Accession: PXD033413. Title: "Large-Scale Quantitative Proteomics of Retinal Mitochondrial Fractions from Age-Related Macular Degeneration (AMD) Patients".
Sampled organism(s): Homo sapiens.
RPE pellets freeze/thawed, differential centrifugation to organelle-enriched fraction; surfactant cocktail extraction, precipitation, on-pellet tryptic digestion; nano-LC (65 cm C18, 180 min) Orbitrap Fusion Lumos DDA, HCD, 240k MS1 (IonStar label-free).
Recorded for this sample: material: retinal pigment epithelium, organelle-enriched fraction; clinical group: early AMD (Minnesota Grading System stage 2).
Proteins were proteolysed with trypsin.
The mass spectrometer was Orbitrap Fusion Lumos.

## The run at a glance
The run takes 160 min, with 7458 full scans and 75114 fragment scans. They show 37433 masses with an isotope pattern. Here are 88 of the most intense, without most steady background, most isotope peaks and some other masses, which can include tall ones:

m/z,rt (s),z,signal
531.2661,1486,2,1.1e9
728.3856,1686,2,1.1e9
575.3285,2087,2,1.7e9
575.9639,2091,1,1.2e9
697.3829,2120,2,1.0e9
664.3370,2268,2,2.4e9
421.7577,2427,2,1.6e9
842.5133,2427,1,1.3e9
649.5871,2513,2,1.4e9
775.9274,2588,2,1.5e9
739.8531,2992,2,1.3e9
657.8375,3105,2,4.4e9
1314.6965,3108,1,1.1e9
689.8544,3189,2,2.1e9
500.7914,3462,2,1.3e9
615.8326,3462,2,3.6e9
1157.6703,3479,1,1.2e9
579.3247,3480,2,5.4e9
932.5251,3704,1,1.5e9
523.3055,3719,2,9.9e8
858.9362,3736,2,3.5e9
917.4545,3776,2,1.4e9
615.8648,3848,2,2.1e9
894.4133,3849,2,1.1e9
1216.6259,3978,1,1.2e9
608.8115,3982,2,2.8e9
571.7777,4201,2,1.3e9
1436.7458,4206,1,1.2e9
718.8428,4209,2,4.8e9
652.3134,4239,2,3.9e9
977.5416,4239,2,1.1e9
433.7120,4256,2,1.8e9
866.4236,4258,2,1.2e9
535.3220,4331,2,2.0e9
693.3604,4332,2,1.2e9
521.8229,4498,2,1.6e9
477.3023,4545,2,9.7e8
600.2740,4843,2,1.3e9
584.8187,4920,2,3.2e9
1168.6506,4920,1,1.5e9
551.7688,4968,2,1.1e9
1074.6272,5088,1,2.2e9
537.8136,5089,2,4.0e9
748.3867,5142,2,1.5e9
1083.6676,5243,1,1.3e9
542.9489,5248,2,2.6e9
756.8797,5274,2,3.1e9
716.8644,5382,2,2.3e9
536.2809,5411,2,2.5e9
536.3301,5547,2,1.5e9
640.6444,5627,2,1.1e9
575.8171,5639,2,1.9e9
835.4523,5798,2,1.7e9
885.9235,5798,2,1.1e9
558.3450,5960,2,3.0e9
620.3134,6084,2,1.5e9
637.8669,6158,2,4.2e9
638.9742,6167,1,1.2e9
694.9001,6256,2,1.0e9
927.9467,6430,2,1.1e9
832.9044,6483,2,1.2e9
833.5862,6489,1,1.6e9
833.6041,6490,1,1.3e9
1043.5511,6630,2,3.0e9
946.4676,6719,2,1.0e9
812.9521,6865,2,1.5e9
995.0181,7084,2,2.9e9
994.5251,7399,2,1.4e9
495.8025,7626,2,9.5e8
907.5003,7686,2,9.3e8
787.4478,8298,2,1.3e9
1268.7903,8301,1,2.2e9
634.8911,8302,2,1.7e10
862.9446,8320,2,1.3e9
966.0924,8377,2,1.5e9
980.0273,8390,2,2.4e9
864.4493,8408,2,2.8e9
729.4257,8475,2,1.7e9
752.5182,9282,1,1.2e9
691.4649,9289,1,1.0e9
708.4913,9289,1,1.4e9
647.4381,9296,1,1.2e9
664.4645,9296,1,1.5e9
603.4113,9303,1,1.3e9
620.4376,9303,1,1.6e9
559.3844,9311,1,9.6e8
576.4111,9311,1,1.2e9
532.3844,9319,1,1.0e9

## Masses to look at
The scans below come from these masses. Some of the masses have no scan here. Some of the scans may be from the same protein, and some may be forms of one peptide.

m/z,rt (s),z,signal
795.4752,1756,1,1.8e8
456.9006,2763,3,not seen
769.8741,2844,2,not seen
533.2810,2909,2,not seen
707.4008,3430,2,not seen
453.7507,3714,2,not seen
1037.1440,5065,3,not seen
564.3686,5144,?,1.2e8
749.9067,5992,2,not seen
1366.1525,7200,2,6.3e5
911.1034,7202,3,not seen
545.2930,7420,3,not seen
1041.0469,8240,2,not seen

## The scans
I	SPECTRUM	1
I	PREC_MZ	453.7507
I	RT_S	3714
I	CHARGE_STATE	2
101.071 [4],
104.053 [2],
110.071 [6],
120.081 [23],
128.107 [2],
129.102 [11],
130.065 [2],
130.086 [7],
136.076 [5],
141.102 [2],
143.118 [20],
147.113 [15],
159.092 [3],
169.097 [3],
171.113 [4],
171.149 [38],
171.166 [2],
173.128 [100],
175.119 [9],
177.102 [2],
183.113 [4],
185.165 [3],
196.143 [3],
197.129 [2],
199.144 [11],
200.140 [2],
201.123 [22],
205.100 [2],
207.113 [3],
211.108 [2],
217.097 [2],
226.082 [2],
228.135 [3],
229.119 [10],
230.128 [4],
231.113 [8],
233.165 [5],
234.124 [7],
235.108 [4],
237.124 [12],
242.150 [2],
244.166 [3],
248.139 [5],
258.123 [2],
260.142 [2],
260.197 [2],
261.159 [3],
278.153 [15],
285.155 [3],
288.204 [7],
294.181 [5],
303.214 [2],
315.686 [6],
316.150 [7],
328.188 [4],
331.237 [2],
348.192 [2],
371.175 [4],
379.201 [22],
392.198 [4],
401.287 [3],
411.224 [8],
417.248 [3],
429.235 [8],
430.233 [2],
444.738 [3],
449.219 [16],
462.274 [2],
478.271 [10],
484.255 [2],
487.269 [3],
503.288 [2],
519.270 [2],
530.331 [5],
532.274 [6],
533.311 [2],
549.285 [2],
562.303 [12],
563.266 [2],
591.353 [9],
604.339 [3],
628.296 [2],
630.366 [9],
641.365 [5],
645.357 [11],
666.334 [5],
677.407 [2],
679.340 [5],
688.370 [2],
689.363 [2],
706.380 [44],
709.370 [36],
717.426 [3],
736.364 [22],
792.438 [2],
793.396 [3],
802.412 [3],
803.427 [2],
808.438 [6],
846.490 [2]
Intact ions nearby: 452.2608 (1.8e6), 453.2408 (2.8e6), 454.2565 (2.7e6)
ID: SLDLVTMK
Reliability: 99%
From: Septin-8 (SEPTIN8, Q92599) (or a close relative)
Fragment assignments:
- imm. M, 104.053
- y1-18, 129.102
- y1-17, 130.086
- y1, 147.113
- a2, 173.128
- b2-18, 183.113
- b2, 201.123
- y2-18, 260.142
- y2, 278.153
- b3, 316.150
- internal-DLV, 328.188
- y3, 379.201
- b4-18, 411.224
- b4, 429.235
- y4, 478.271
- y5, 591.353
- y6-18, 688.370
- y6, 706.380

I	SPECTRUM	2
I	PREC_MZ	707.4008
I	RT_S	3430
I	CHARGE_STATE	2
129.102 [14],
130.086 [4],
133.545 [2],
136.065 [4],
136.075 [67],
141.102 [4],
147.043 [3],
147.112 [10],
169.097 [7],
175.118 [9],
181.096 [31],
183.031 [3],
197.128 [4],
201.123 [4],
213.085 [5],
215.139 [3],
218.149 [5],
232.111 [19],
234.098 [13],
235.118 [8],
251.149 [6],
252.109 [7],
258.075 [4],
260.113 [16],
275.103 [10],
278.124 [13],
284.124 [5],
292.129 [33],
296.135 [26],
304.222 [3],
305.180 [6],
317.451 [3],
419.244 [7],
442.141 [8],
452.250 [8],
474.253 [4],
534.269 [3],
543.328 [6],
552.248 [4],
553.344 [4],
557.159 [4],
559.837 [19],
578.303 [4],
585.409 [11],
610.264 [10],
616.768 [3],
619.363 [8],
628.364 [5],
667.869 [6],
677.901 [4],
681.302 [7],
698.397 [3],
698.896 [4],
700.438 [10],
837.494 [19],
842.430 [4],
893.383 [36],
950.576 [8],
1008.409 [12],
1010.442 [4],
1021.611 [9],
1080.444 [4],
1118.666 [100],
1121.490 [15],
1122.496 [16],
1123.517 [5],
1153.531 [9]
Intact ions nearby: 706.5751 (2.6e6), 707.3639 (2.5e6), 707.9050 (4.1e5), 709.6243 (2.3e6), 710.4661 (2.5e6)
ID: GTHPAIHDILALR
Reliability: 99%
From: LETM1 domain-containing protein 1 (LETMD1, Q6P1Q0)
Fragment assignments:
- y1, 175.118
- b3-18, 278.124
- b3, 296.135
- y7(2+), 419.244
- internal-PAIHD, 534.269
- y10(2+), 559.837
- y5, 585.409
- y11-18(2+), 619.363
- y11(2+), 628.364
- prec-18(2+), 698.397
- prec-17(2+), 698.896
- y6, 700.438
- y7, 837.494
- y8, 950.576
- y9, 1021.611
- y10, 1118.666

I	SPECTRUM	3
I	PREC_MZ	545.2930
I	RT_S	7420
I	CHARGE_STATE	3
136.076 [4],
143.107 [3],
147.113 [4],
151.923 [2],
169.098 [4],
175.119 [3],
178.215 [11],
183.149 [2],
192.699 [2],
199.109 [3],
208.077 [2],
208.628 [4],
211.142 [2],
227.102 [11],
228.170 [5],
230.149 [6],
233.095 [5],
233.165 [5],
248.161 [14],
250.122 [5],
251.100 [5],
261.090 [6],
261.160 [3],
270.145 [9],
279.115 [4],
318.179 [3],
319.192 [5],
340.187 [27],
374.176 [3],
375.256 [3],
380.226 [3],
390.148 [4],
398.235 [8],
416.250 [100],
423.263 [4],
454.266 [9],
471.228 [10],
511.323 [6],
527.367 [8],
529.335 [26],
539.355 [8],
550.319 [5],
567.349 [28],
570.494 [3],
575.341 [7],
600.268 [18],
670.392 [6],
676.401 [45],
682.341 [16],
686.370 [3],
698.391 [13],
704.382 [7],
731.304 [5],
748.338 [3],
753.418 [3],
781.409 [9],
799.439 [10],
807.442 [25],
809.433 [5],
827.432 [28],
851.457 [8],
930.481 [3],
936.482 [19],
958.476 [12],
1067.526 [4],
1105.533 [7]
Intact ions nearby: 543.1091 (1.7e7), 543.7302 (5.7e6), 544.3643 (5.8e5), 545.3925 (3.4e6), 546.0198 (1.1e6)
ID: KVPELMEMFLPATK
Reliability: 99%
From: AP-1 complex subunit gamma-1 (AP1G1, O43747)
Fragment assignments:
- y1, 147.113
- internal-PA, 169.098
- internal-PE-28, 199.109
- y4(2+), 208.628
- b2-17, 211.142
- internal-PE, 227.102
- b2, 228.170
- y2-18, 230.149
- internal-ME-28, 233.095
- internal-FL-28, 233.165
- y2, 248.161
- internal-ME, 261.090
- internal-FL, 261.160
- internal-PAT, 270.145
- internal-MF, 279.115
- internal-PEL, 340.187
- internal-ELM, 374.176
- y4, 416.250
- b4, 454.266
- b8-17(2+), 471.228
- y5-18, 511.323
- y5, 529.335
- a5, 539.355
- b5-17, 550.319
- b5, 567.349
- internal-PELME, 600.268
- a6, 670.392
- y6, 676.401
- b6, 698.391
- a7, 799.439
- y7, 807.442
- b7, 827.432
- a8, 930.481
- y8, 936.482
- b8, 958.476
- y9, 1067.526
- b9, 1105.533

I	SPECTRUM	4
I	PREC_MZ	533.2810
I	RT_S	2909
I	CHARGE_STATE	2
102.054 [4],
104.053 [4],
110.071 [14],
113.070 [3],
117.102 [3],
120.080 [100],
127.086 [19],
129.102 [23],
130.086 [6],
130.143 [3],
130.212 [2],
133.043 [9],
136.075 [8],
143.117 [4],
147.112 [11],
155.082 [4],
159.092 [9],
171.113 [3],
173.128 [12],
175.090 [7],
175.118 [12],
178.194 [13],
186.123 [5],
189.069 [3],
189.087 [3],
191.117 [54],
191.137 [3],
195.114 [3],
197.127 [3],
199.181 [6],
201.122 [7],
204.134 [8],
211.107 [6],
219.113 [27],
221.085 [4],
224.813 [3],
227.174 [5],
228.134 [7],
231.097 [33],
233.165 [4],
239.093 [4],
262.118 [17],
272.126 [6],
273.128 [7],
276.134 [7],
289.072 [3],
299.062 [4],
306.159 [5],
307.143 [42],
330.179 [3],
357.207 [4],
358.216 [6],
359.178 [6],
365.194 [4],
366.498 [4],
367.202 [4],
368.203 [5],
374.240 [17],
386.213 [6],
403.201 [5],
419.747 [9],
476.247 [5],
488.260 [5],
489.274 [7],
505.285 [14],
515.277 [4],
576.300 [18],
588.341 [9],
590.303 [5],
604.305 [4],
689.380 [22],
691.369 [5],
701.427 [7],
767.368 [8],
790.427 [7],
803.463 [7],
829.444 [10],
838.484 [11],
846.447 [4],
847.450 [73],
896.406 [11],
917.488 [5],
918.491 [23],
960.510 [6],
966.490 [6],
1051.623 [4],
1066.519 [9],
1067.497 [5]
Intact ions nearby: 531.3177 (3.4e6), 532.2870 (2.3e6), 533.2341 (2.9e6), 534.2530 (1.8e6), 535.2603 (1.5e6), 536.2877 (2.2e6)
ID: FAGTLSDGLGK
Reliability: 99%
From: Intermembrane lipid transfer protein VPS13D (VPS13D, Q5THJ4)
Fragment assignments:
- imm. F, 120.080
- y1-18, 129.102
- y1-17, 130.086
- internal-GL-28, 143.117
- y1, 147.112
- internal-GL, 171.113
- internal-LS-28, 173.128
- y2-18, 186.123
- a2, 191.117
- internal-LS, 201.122
- y2, 204.134
- b2, 219.113
- internal-GLG, 228.134
- b3, 276.134
- y4, 374.240
- y6, 576.300
- y7, 689.380
- y8, 790.427
- y9-18, 829.444
- y9, 847.450
- y10, 918.491

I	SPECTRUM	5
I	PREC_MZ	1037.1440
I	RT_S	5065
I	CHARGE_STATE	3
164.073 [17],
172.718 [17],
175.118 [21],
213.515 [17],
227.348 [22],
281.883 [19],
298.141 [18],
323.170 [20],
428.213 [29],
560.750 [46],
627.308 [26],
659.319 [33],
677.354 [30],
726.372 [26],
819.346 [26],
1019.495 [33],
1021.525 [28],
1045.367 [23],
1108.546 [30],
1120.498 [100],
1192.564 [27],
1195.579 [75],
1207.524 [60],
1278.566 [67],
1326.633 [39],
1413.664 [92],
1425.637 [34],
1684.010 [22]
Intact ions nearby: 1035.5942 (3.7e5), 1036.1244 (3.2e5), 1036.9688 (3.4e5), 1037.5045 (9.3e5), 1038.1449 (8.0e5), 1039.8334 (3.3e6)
ID: TLSTHSVPNISGATC[Carbamidomethyl]SAFASPFGC[Carbamidomethyl]PYSHR
Reliability: 90%
From: Protein ITPRID2 (ITPRID2, P28290)
Fragment assignments:
- y1, 175.118
- y9(2+), 560.750
- b6, 627.308
- y5, 659.319
- b7, 726.372
- y6, 819.346
- y9, 1120.498
- y10, 1207.524
- y11, 1278.566
- y12, 1425.637

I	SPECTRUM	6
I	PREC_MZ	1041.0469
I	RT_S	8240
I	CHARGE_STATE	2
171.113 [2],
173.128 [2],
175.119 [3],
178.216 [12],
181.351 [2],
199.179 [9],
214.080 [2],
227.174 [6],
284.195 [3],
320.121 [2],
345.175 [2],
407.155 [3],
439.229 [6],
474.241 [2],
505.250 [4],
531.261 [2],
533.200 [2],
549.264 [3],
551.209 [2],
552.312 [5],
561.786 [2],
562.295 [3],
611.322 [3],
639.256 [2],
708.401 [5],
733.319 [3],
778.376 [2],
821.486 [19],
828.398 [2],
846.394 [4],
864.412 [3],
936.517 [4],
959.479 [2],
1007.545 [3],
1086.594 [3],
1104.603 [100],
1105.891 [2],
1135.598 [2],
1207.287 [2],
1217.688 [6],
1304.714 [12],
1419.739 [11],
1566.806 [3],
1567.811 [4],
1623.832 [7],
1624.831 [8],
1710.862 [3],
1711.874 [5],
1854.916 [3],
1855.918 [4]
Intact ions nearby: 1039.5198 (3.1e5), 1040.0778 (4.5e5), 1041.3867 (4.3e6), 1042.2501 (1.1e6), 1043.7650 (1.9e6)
ID: IIGSSGFDSIPADLGVIYTR
Reliability: 99%
From: Saccharopine dehydrogenase-like oxidoreductase (SCCPDH, Q8NBX0)
Fragment assignments:
- internal-IG, 171.113
- y1, 175.119
- a2, 199.179
- b2, 227.174
- b3, 284.195
- internal-GFD, 320.121
- internal-IGSS, 345.175
- internal-SGFD, 407.155
- y3, 439.229
- y4, 552.312
- y6, 708.401
- y7, 821.486
- b9-18, 846.394
- b9, 864.412
- y8, 936.517
- b10-18, 959.479
- y9, 1007.545
- y10-18, 1086.594
- y10, 1104.603
- y11, 1217.688
- y12, 1304.714
- y13, 1419.739
- y14, 1566.806
- y14 13C, 1567.811
- y15, 1623.832
- y15 13C, 1624.831
- y16, 1710.862
- y16 13C, 1711.874
- y18, 1854.916
- y18 13C, 1855.918

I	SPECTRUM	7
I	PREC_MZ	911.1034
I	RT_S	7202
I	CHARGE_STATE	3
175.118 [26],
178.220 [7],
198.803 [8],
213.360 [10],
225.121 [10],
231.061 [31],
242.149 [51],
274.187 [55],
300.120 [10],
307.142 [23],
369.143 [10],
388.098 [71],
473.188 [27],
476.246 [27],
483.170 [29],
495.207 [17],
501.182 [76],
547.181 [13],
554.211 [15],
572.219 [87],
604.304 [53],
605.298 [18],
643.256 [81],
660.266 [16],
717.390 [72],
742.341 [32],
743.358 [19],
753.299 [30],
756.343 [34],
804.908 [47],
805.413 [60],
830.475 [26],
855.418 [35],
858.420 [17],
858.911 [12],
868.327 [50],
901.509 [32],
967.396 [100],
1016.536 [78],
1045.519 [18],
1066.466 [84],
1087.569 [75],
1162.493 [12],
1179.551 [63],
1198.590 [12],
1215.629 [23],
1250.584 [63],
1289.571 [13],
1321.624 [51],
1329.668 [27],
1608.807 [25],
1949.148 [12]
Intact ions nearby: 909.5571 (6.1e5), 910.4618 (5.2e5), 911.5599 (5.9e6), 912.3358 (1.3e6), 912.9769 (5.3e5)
ID: LQMEAGLC[Carbamidomethyl]EEQLNQADALLQSDVR
Reliability: 99%
From: Plectin (PLEC, Q15149)
Fragment assignments:
- y1, 175.118
- b2-17, 225.121
- b2, 242.149
- y2, 274.187
- y4, 476.246
- internal-C[Carbamidomethyl]EEQ, 547.181
- y5, 604.304
- y6, 717.390
- y7, 830.475
- y8, 901.509
- y9, 1016.536
- y10, 1087.569
- y11, 1215.629
- y12, 1329.668

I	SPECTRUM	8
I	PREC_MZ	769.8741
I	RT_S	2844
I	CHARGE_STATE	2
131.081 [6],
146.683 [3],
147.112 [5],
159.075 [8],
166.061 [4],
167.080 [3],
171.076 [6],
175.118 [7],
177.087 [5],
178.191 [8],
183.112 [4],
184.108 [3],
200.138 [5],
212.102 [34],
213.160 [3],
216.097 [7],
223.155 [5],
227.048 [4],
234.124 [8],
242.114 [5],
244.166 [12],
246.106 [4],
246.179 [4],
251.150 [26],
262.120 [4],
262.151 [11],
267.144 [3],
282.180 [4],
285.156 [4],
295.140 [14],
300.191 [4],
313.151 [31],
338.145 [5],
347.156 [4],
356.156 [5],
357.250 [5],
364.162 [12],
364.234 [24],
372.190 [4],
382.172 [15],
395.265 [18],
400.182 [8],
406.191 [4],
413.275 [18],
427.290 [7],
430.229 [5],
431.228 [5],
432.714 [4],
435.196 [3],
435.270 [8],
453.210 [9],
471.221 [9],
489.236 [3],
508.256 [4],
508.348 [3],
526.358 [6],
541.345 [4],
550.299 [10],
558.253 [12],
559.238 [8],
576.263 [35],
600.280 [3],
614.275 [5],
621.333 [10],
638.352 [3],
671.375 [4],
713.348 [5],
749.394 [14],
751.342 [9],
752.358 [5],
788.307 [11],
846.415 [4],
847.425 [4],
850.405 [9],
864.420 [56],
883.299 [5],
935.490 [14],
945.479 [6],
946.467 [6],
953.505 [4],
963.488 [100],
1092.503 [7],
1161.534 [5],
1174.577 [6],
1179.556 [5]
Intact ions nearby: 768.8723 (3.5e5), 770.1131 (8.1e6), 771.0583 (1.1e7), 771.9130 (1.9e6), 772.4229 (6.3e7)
ID: LHLADAQDVPNTSAS
Reliability: 99%
From: Coiled-coil domain-containing protein 28A (CCDC28A, Q8IWP9)
Fragment assignments:
- y2-18, 159.075
- y2, 177.087
- internal-PN-28, 184.108
- internal-PN, 212.102
- internal-NT, 216.097
- a2, 223.155
- y3-18, 246.106
- b2, 251.150
- internal-PNT-18, 295.140
- internal-PNT, 313.151
- y4-18, 347.156
- b3, 364.234
- internal-PNTS, 400.182
- b8(2+), 432.714
- b4, 435.270
- internal-PNTSA, 471.221
- b5, 550.299
- y6-18, 558.253
- y6-17, 559.238
- y6, 576.263
- b6, 621.333
- b7, 749.394
- b8-18, 846.415
- b8, 864.420
- a9, 935.490
- b9-18, 945.479
- b9-17, 946.467
- b9, 963.488
- b11, 1174.577

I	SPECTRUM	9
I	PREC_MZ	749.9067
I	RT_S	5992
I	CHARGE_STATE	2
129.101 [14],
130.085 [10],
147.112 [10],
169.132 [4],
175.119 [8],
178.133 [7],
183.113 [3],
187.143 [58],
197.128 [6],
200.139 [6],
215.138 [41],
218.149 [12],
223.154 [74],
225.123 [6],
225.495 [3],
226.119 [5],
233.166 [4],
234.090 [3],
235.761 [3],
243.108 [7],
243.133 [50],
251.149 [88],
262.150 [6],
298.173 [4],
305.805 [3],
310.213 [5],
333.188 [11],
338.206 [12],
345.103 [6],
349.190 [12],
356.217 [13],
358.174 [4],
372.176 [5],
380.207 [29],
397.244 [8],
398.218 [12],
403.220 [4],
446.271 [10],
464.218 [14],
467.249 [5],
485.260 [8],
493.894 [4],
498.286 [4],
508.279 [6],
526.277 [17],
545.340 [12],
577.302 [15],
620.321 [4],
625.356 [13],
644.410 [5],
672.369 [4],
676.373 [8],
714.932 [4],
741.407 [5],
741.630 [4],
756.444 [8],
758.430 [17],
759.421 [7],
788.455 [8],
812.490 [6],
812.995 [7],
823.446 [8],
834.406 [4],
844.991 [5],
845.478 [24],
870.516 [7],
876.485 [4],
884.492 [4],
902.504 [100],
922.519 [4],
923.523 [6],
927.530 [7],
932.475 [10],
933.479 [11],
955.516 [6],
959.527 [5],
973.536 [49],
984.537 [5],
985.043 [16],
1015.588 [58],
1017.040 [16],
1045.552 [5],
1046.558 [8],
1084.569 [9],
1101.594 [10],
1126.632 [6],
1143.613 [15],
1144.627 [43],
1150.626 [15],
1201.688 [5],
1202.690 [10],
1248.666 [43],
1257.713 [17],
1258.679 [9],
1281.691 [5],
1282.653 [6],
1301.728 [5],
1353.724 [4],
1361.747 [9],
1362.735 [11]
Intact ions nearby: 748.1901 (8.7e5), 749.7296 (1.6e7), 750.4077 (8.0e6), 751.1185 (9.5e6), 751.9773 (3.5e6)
ID: HLFQPSLVLDMAK
Reliability: 99%
From: Retinol-binding protein 3 (RBP3, P10745)
Fragment assignments:
- y1-18, 129.101
- y1-17, 130.085
- y1, 147.112
- y2-18, 200.139
- y2, 218.149
- a2, 223.154
- b2, 251.149
- y3, 349.190
- b3-18, 380.207
- internal-PSLV, 397.244
- b3, 398.218
- b7-18(2+), 403.220
- y4, 464.218
- a4, 498.286
- b4, 526.277
- y5, 577.302
- internal-PSLVLD, 625.356
- y12-18(2+), 672.369
- y6, 676.373
- b7, 823.446
- y8, 876.485
- b8, 922.519
- y9, 973.536
- y10-17, 1084.569
- y10, 1101.594
- b10, 1150.626
- y11, 1248.666
- y12, 1361.747

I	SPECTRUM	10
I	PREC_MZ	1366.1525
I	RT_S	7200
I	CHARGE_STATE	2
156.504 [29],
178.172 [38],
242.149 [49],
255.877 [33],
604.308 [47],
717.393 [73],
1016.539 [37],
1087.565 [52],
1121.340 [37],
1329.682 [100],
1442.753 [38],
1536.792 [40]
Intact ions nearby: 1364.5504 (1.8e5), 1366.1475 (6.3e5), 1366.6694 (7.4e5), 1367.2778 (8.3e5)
The same neutral mass as scan 7, in a different charge state and at about the same time. The peaks in common include scan 7's b2, y5, y6, y9, y10 and y12.
ID: LQMEAGLC[Carbamidomethyl]EEQLNQADALLQSDVR
Reliability: 90%
From: Plectin (PLEC, Q15149)
Fragment assignments:
- b2, 242.149
- y5, 604.308
- y6, 717.393
- y9, 1016.539
- y10, 1087.565
- y12, 1329.682
- y13, 1442.753

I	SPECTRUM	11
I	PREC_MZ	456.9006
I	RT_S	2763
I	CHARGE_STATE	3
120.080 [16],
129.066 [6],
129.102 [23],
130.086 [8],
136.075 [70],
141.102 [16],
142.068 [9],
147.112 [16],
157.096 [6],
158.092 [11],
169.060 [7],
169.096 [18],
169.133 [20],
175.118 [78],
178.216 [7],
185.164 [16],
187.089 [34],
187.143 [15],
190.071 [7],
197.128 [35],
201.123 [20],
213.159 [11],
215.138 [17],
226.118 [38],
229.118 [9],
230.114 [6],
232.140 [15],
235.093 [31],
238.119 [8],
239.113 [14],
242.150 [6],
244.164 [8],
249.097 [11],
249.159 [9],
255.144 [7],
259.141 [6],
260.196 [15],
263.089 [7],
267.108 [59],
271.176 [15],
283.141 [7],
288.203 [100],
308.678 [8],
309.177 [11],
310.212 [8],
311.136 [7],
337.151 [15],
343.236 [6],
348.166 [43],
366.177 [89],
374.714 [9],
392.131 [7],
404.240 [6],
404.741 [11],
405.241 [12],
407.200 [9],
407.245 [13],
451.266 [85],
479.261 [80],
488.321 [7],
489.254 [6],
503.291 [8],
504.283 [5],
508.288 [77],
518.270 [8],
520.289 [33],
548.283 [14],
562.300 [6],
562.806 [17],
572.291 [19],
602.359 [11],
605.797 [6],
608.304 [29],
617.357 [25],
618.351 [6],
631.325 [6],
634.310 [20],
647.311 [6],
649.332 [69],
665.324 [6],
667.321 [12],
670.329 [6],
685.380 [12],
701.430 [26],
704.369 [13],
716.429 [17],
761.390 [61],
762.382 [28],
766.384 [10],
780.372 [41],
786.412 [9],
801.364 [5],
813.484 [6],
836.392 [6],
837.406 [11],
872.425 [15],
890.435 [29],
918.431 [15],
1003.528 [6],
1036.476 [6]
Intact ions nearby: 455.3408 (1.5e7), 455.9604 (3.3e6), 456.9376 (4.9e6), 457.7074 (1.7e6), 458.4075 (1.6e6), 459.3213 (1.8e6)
ID: HEVLEGN[Ammonia-loss]VGYLR
Reliability: 75%
From: Retinol-binding protein 3 (RBP3, P10745), if the peptide is right
Fragment assignments:
- internal-VG-28, 129.102
- imm. Y, 136.075
- internal-VG, 157.096
- y1-17, 158.092
- y1, 175.118
- internal-VL-28, 185.164
- internal-EV-28, 201.123
- internal-VL, 213.159
- internal-EV, 229.118
- a2, 239.113
- b2-18, 249.097
- b2, 267.108
- y2-17, 271.176
- y2, 288.203
- internal-GN[Ammonia-loss]VG, 311.136
- b3-18, 348.166
- b3, 366.177
- y3, 451.266
- b4, 479.261
- y4, 508.288
- b5, 608.304
- b6-18, 647.311
- b6, 665.324
- y6, 704.369
- y7, 761.390
- y8-18, 872.425
- y8, 890.435
- b9, 918.431
- y9, 1003.528

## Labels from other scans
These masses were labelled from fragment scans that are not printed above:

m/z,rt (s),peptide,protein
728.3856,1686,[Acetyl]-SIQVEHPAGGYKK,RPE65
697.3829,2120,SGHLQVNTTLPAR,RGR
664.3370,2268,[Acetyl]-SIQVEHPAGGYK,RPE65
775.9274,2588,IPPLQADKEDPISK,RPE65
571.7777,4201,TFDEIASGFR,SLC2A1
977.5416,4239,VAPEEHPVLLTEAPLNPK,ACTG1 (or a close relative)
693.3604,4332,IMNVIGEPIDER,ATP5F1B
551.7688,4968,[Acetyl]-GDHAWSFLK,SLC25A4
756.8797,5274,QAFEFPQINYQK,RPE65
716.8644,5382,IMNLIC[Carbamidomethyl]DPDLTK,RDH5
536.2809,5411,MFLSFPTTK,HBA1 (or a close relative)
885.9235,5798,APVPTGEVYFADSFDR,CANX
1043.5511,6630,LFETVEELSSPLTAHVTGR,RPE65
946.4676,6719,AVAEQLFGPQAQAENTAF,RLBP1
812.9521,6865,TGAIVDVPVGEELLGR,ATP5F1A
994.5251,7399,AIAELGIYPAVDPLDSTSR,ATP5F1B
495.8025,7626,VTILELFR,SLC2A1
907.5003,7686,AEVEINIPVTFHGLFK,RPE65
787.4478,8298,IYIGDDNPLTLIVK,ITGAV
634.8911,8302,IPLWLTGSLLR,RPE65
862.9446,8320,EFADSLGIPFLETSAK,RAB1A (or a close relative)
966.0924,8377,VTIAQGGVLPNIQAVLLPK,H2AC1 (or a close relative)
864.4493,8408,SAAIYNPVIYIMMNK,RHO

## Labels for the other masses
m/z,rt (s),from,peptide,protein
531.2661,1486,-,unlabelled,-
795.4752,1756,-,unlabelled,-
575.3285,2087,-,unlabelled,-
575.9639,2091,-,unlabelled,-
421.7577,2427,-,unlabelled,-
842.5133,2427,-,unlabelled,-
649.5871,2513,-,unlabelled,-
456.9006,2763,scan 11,HEVLEGN[Ammonia-loss]VGYLR (uncertain),"RBP3, if the peptide is right"
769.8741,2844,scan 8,LHLADAQDVPNTSAS,CCDC28A
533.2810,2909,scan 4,FAGTLSDGLGK,VPS13D
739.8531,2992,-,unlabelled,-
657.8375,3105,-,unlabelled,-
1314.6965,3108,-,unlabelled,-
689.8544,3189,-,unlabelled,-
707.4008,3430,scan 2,GTHPAIHDILALR,LETMD1
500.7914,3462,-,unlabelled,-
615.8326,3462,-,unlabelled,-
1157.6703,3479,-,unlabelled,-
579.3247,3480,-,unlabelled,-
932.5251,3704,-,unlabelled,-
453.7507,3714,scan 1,SLDLVTMK,SEPTIN8 (or a close relative)
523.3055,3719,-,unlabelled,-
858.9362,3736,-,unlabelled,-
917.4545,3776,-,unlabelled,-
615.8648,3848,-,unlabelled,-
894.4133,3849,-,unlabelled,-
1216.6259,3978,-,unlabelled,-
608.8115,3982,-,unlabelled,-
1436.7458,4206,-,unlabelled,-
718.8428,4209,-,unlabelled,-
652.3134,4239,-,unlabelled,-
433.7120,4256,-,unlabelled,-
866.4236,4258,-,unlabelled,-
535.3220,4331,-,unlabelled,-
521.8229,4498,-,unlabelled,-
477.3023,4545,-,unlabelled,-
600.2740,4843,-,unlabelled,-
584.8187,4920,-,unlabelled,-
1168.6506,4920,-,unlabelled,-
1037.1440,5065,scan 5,TLSTHSVPNISGATC[Carbamidomethyl]SAFASPFGC[Carbamidomethyl]PYSHR,ITPRID2
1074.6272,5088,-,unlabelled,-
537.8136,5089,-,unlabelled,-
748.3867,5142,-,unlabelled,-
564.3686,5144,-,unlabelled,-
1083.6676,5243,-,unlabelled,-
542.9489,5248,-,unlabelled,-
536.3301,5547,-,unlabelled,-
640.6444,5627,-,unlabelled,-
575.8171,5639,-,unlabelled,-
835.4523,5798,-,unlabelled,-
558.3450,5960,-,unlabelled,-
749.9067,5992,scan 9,HLFQPSLVLDMAK,RBP3
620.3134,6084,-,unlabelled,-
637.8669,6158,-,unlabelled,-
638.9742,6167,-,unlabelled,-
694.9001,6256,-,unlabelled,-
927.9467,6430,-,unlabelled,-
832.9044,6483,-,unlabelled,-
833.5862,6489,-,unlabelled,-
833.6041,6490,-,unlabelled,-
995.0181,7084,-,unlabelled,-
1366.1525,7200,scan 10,LQMEAGLC[Carbamidomethyl]EEQLNQADALLQSDVR,PLEC
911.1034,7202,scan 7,LQMEAGLC[Carbamidomethyl]EEQLNQADALLQSDVR,PLEC
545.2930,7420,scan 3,KVPELMEMFLPATK,AP1G1
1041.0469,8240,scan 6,IIGSSGFDSIPADLGVIYTR,SCCPDH
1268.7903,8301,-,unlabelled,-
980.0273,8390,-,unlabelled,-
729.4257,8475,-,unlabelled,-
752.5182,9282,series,"likely a PEG-type polymer or detergent, in a series with steps of C2H4O",-
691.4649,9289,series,"likely a PEG-type polymer or detergent, in a series with steps of C2H4O",-
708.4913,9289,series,"likely a PEG-type polymer or detergent, in a series with steps of C2H4O",-
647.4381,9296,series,"likely a PEG-type polymer or detergent, in a series with steps of C2H4O",-
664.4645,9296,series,"likely a PEG-type polymer or detergent, in a series with steps of C2H4O",-
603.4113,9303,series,"likely a PEG-type polymer or detergent, in a series with steps of C2H4O",-
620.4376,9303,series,"likely a PEG-type polymer or detergent, in a series with steps of C2H4O",-
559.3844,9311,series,"likely a PEG-type polymer or detergent, in a series with steps of C2H4O",-
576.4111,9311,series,"likely a PEG-type polymer or detergent, in a series with steps of C2H4O",-
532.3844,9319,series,"likely a PEG-type polymer or detergent, in a series with steps of C2H4O",-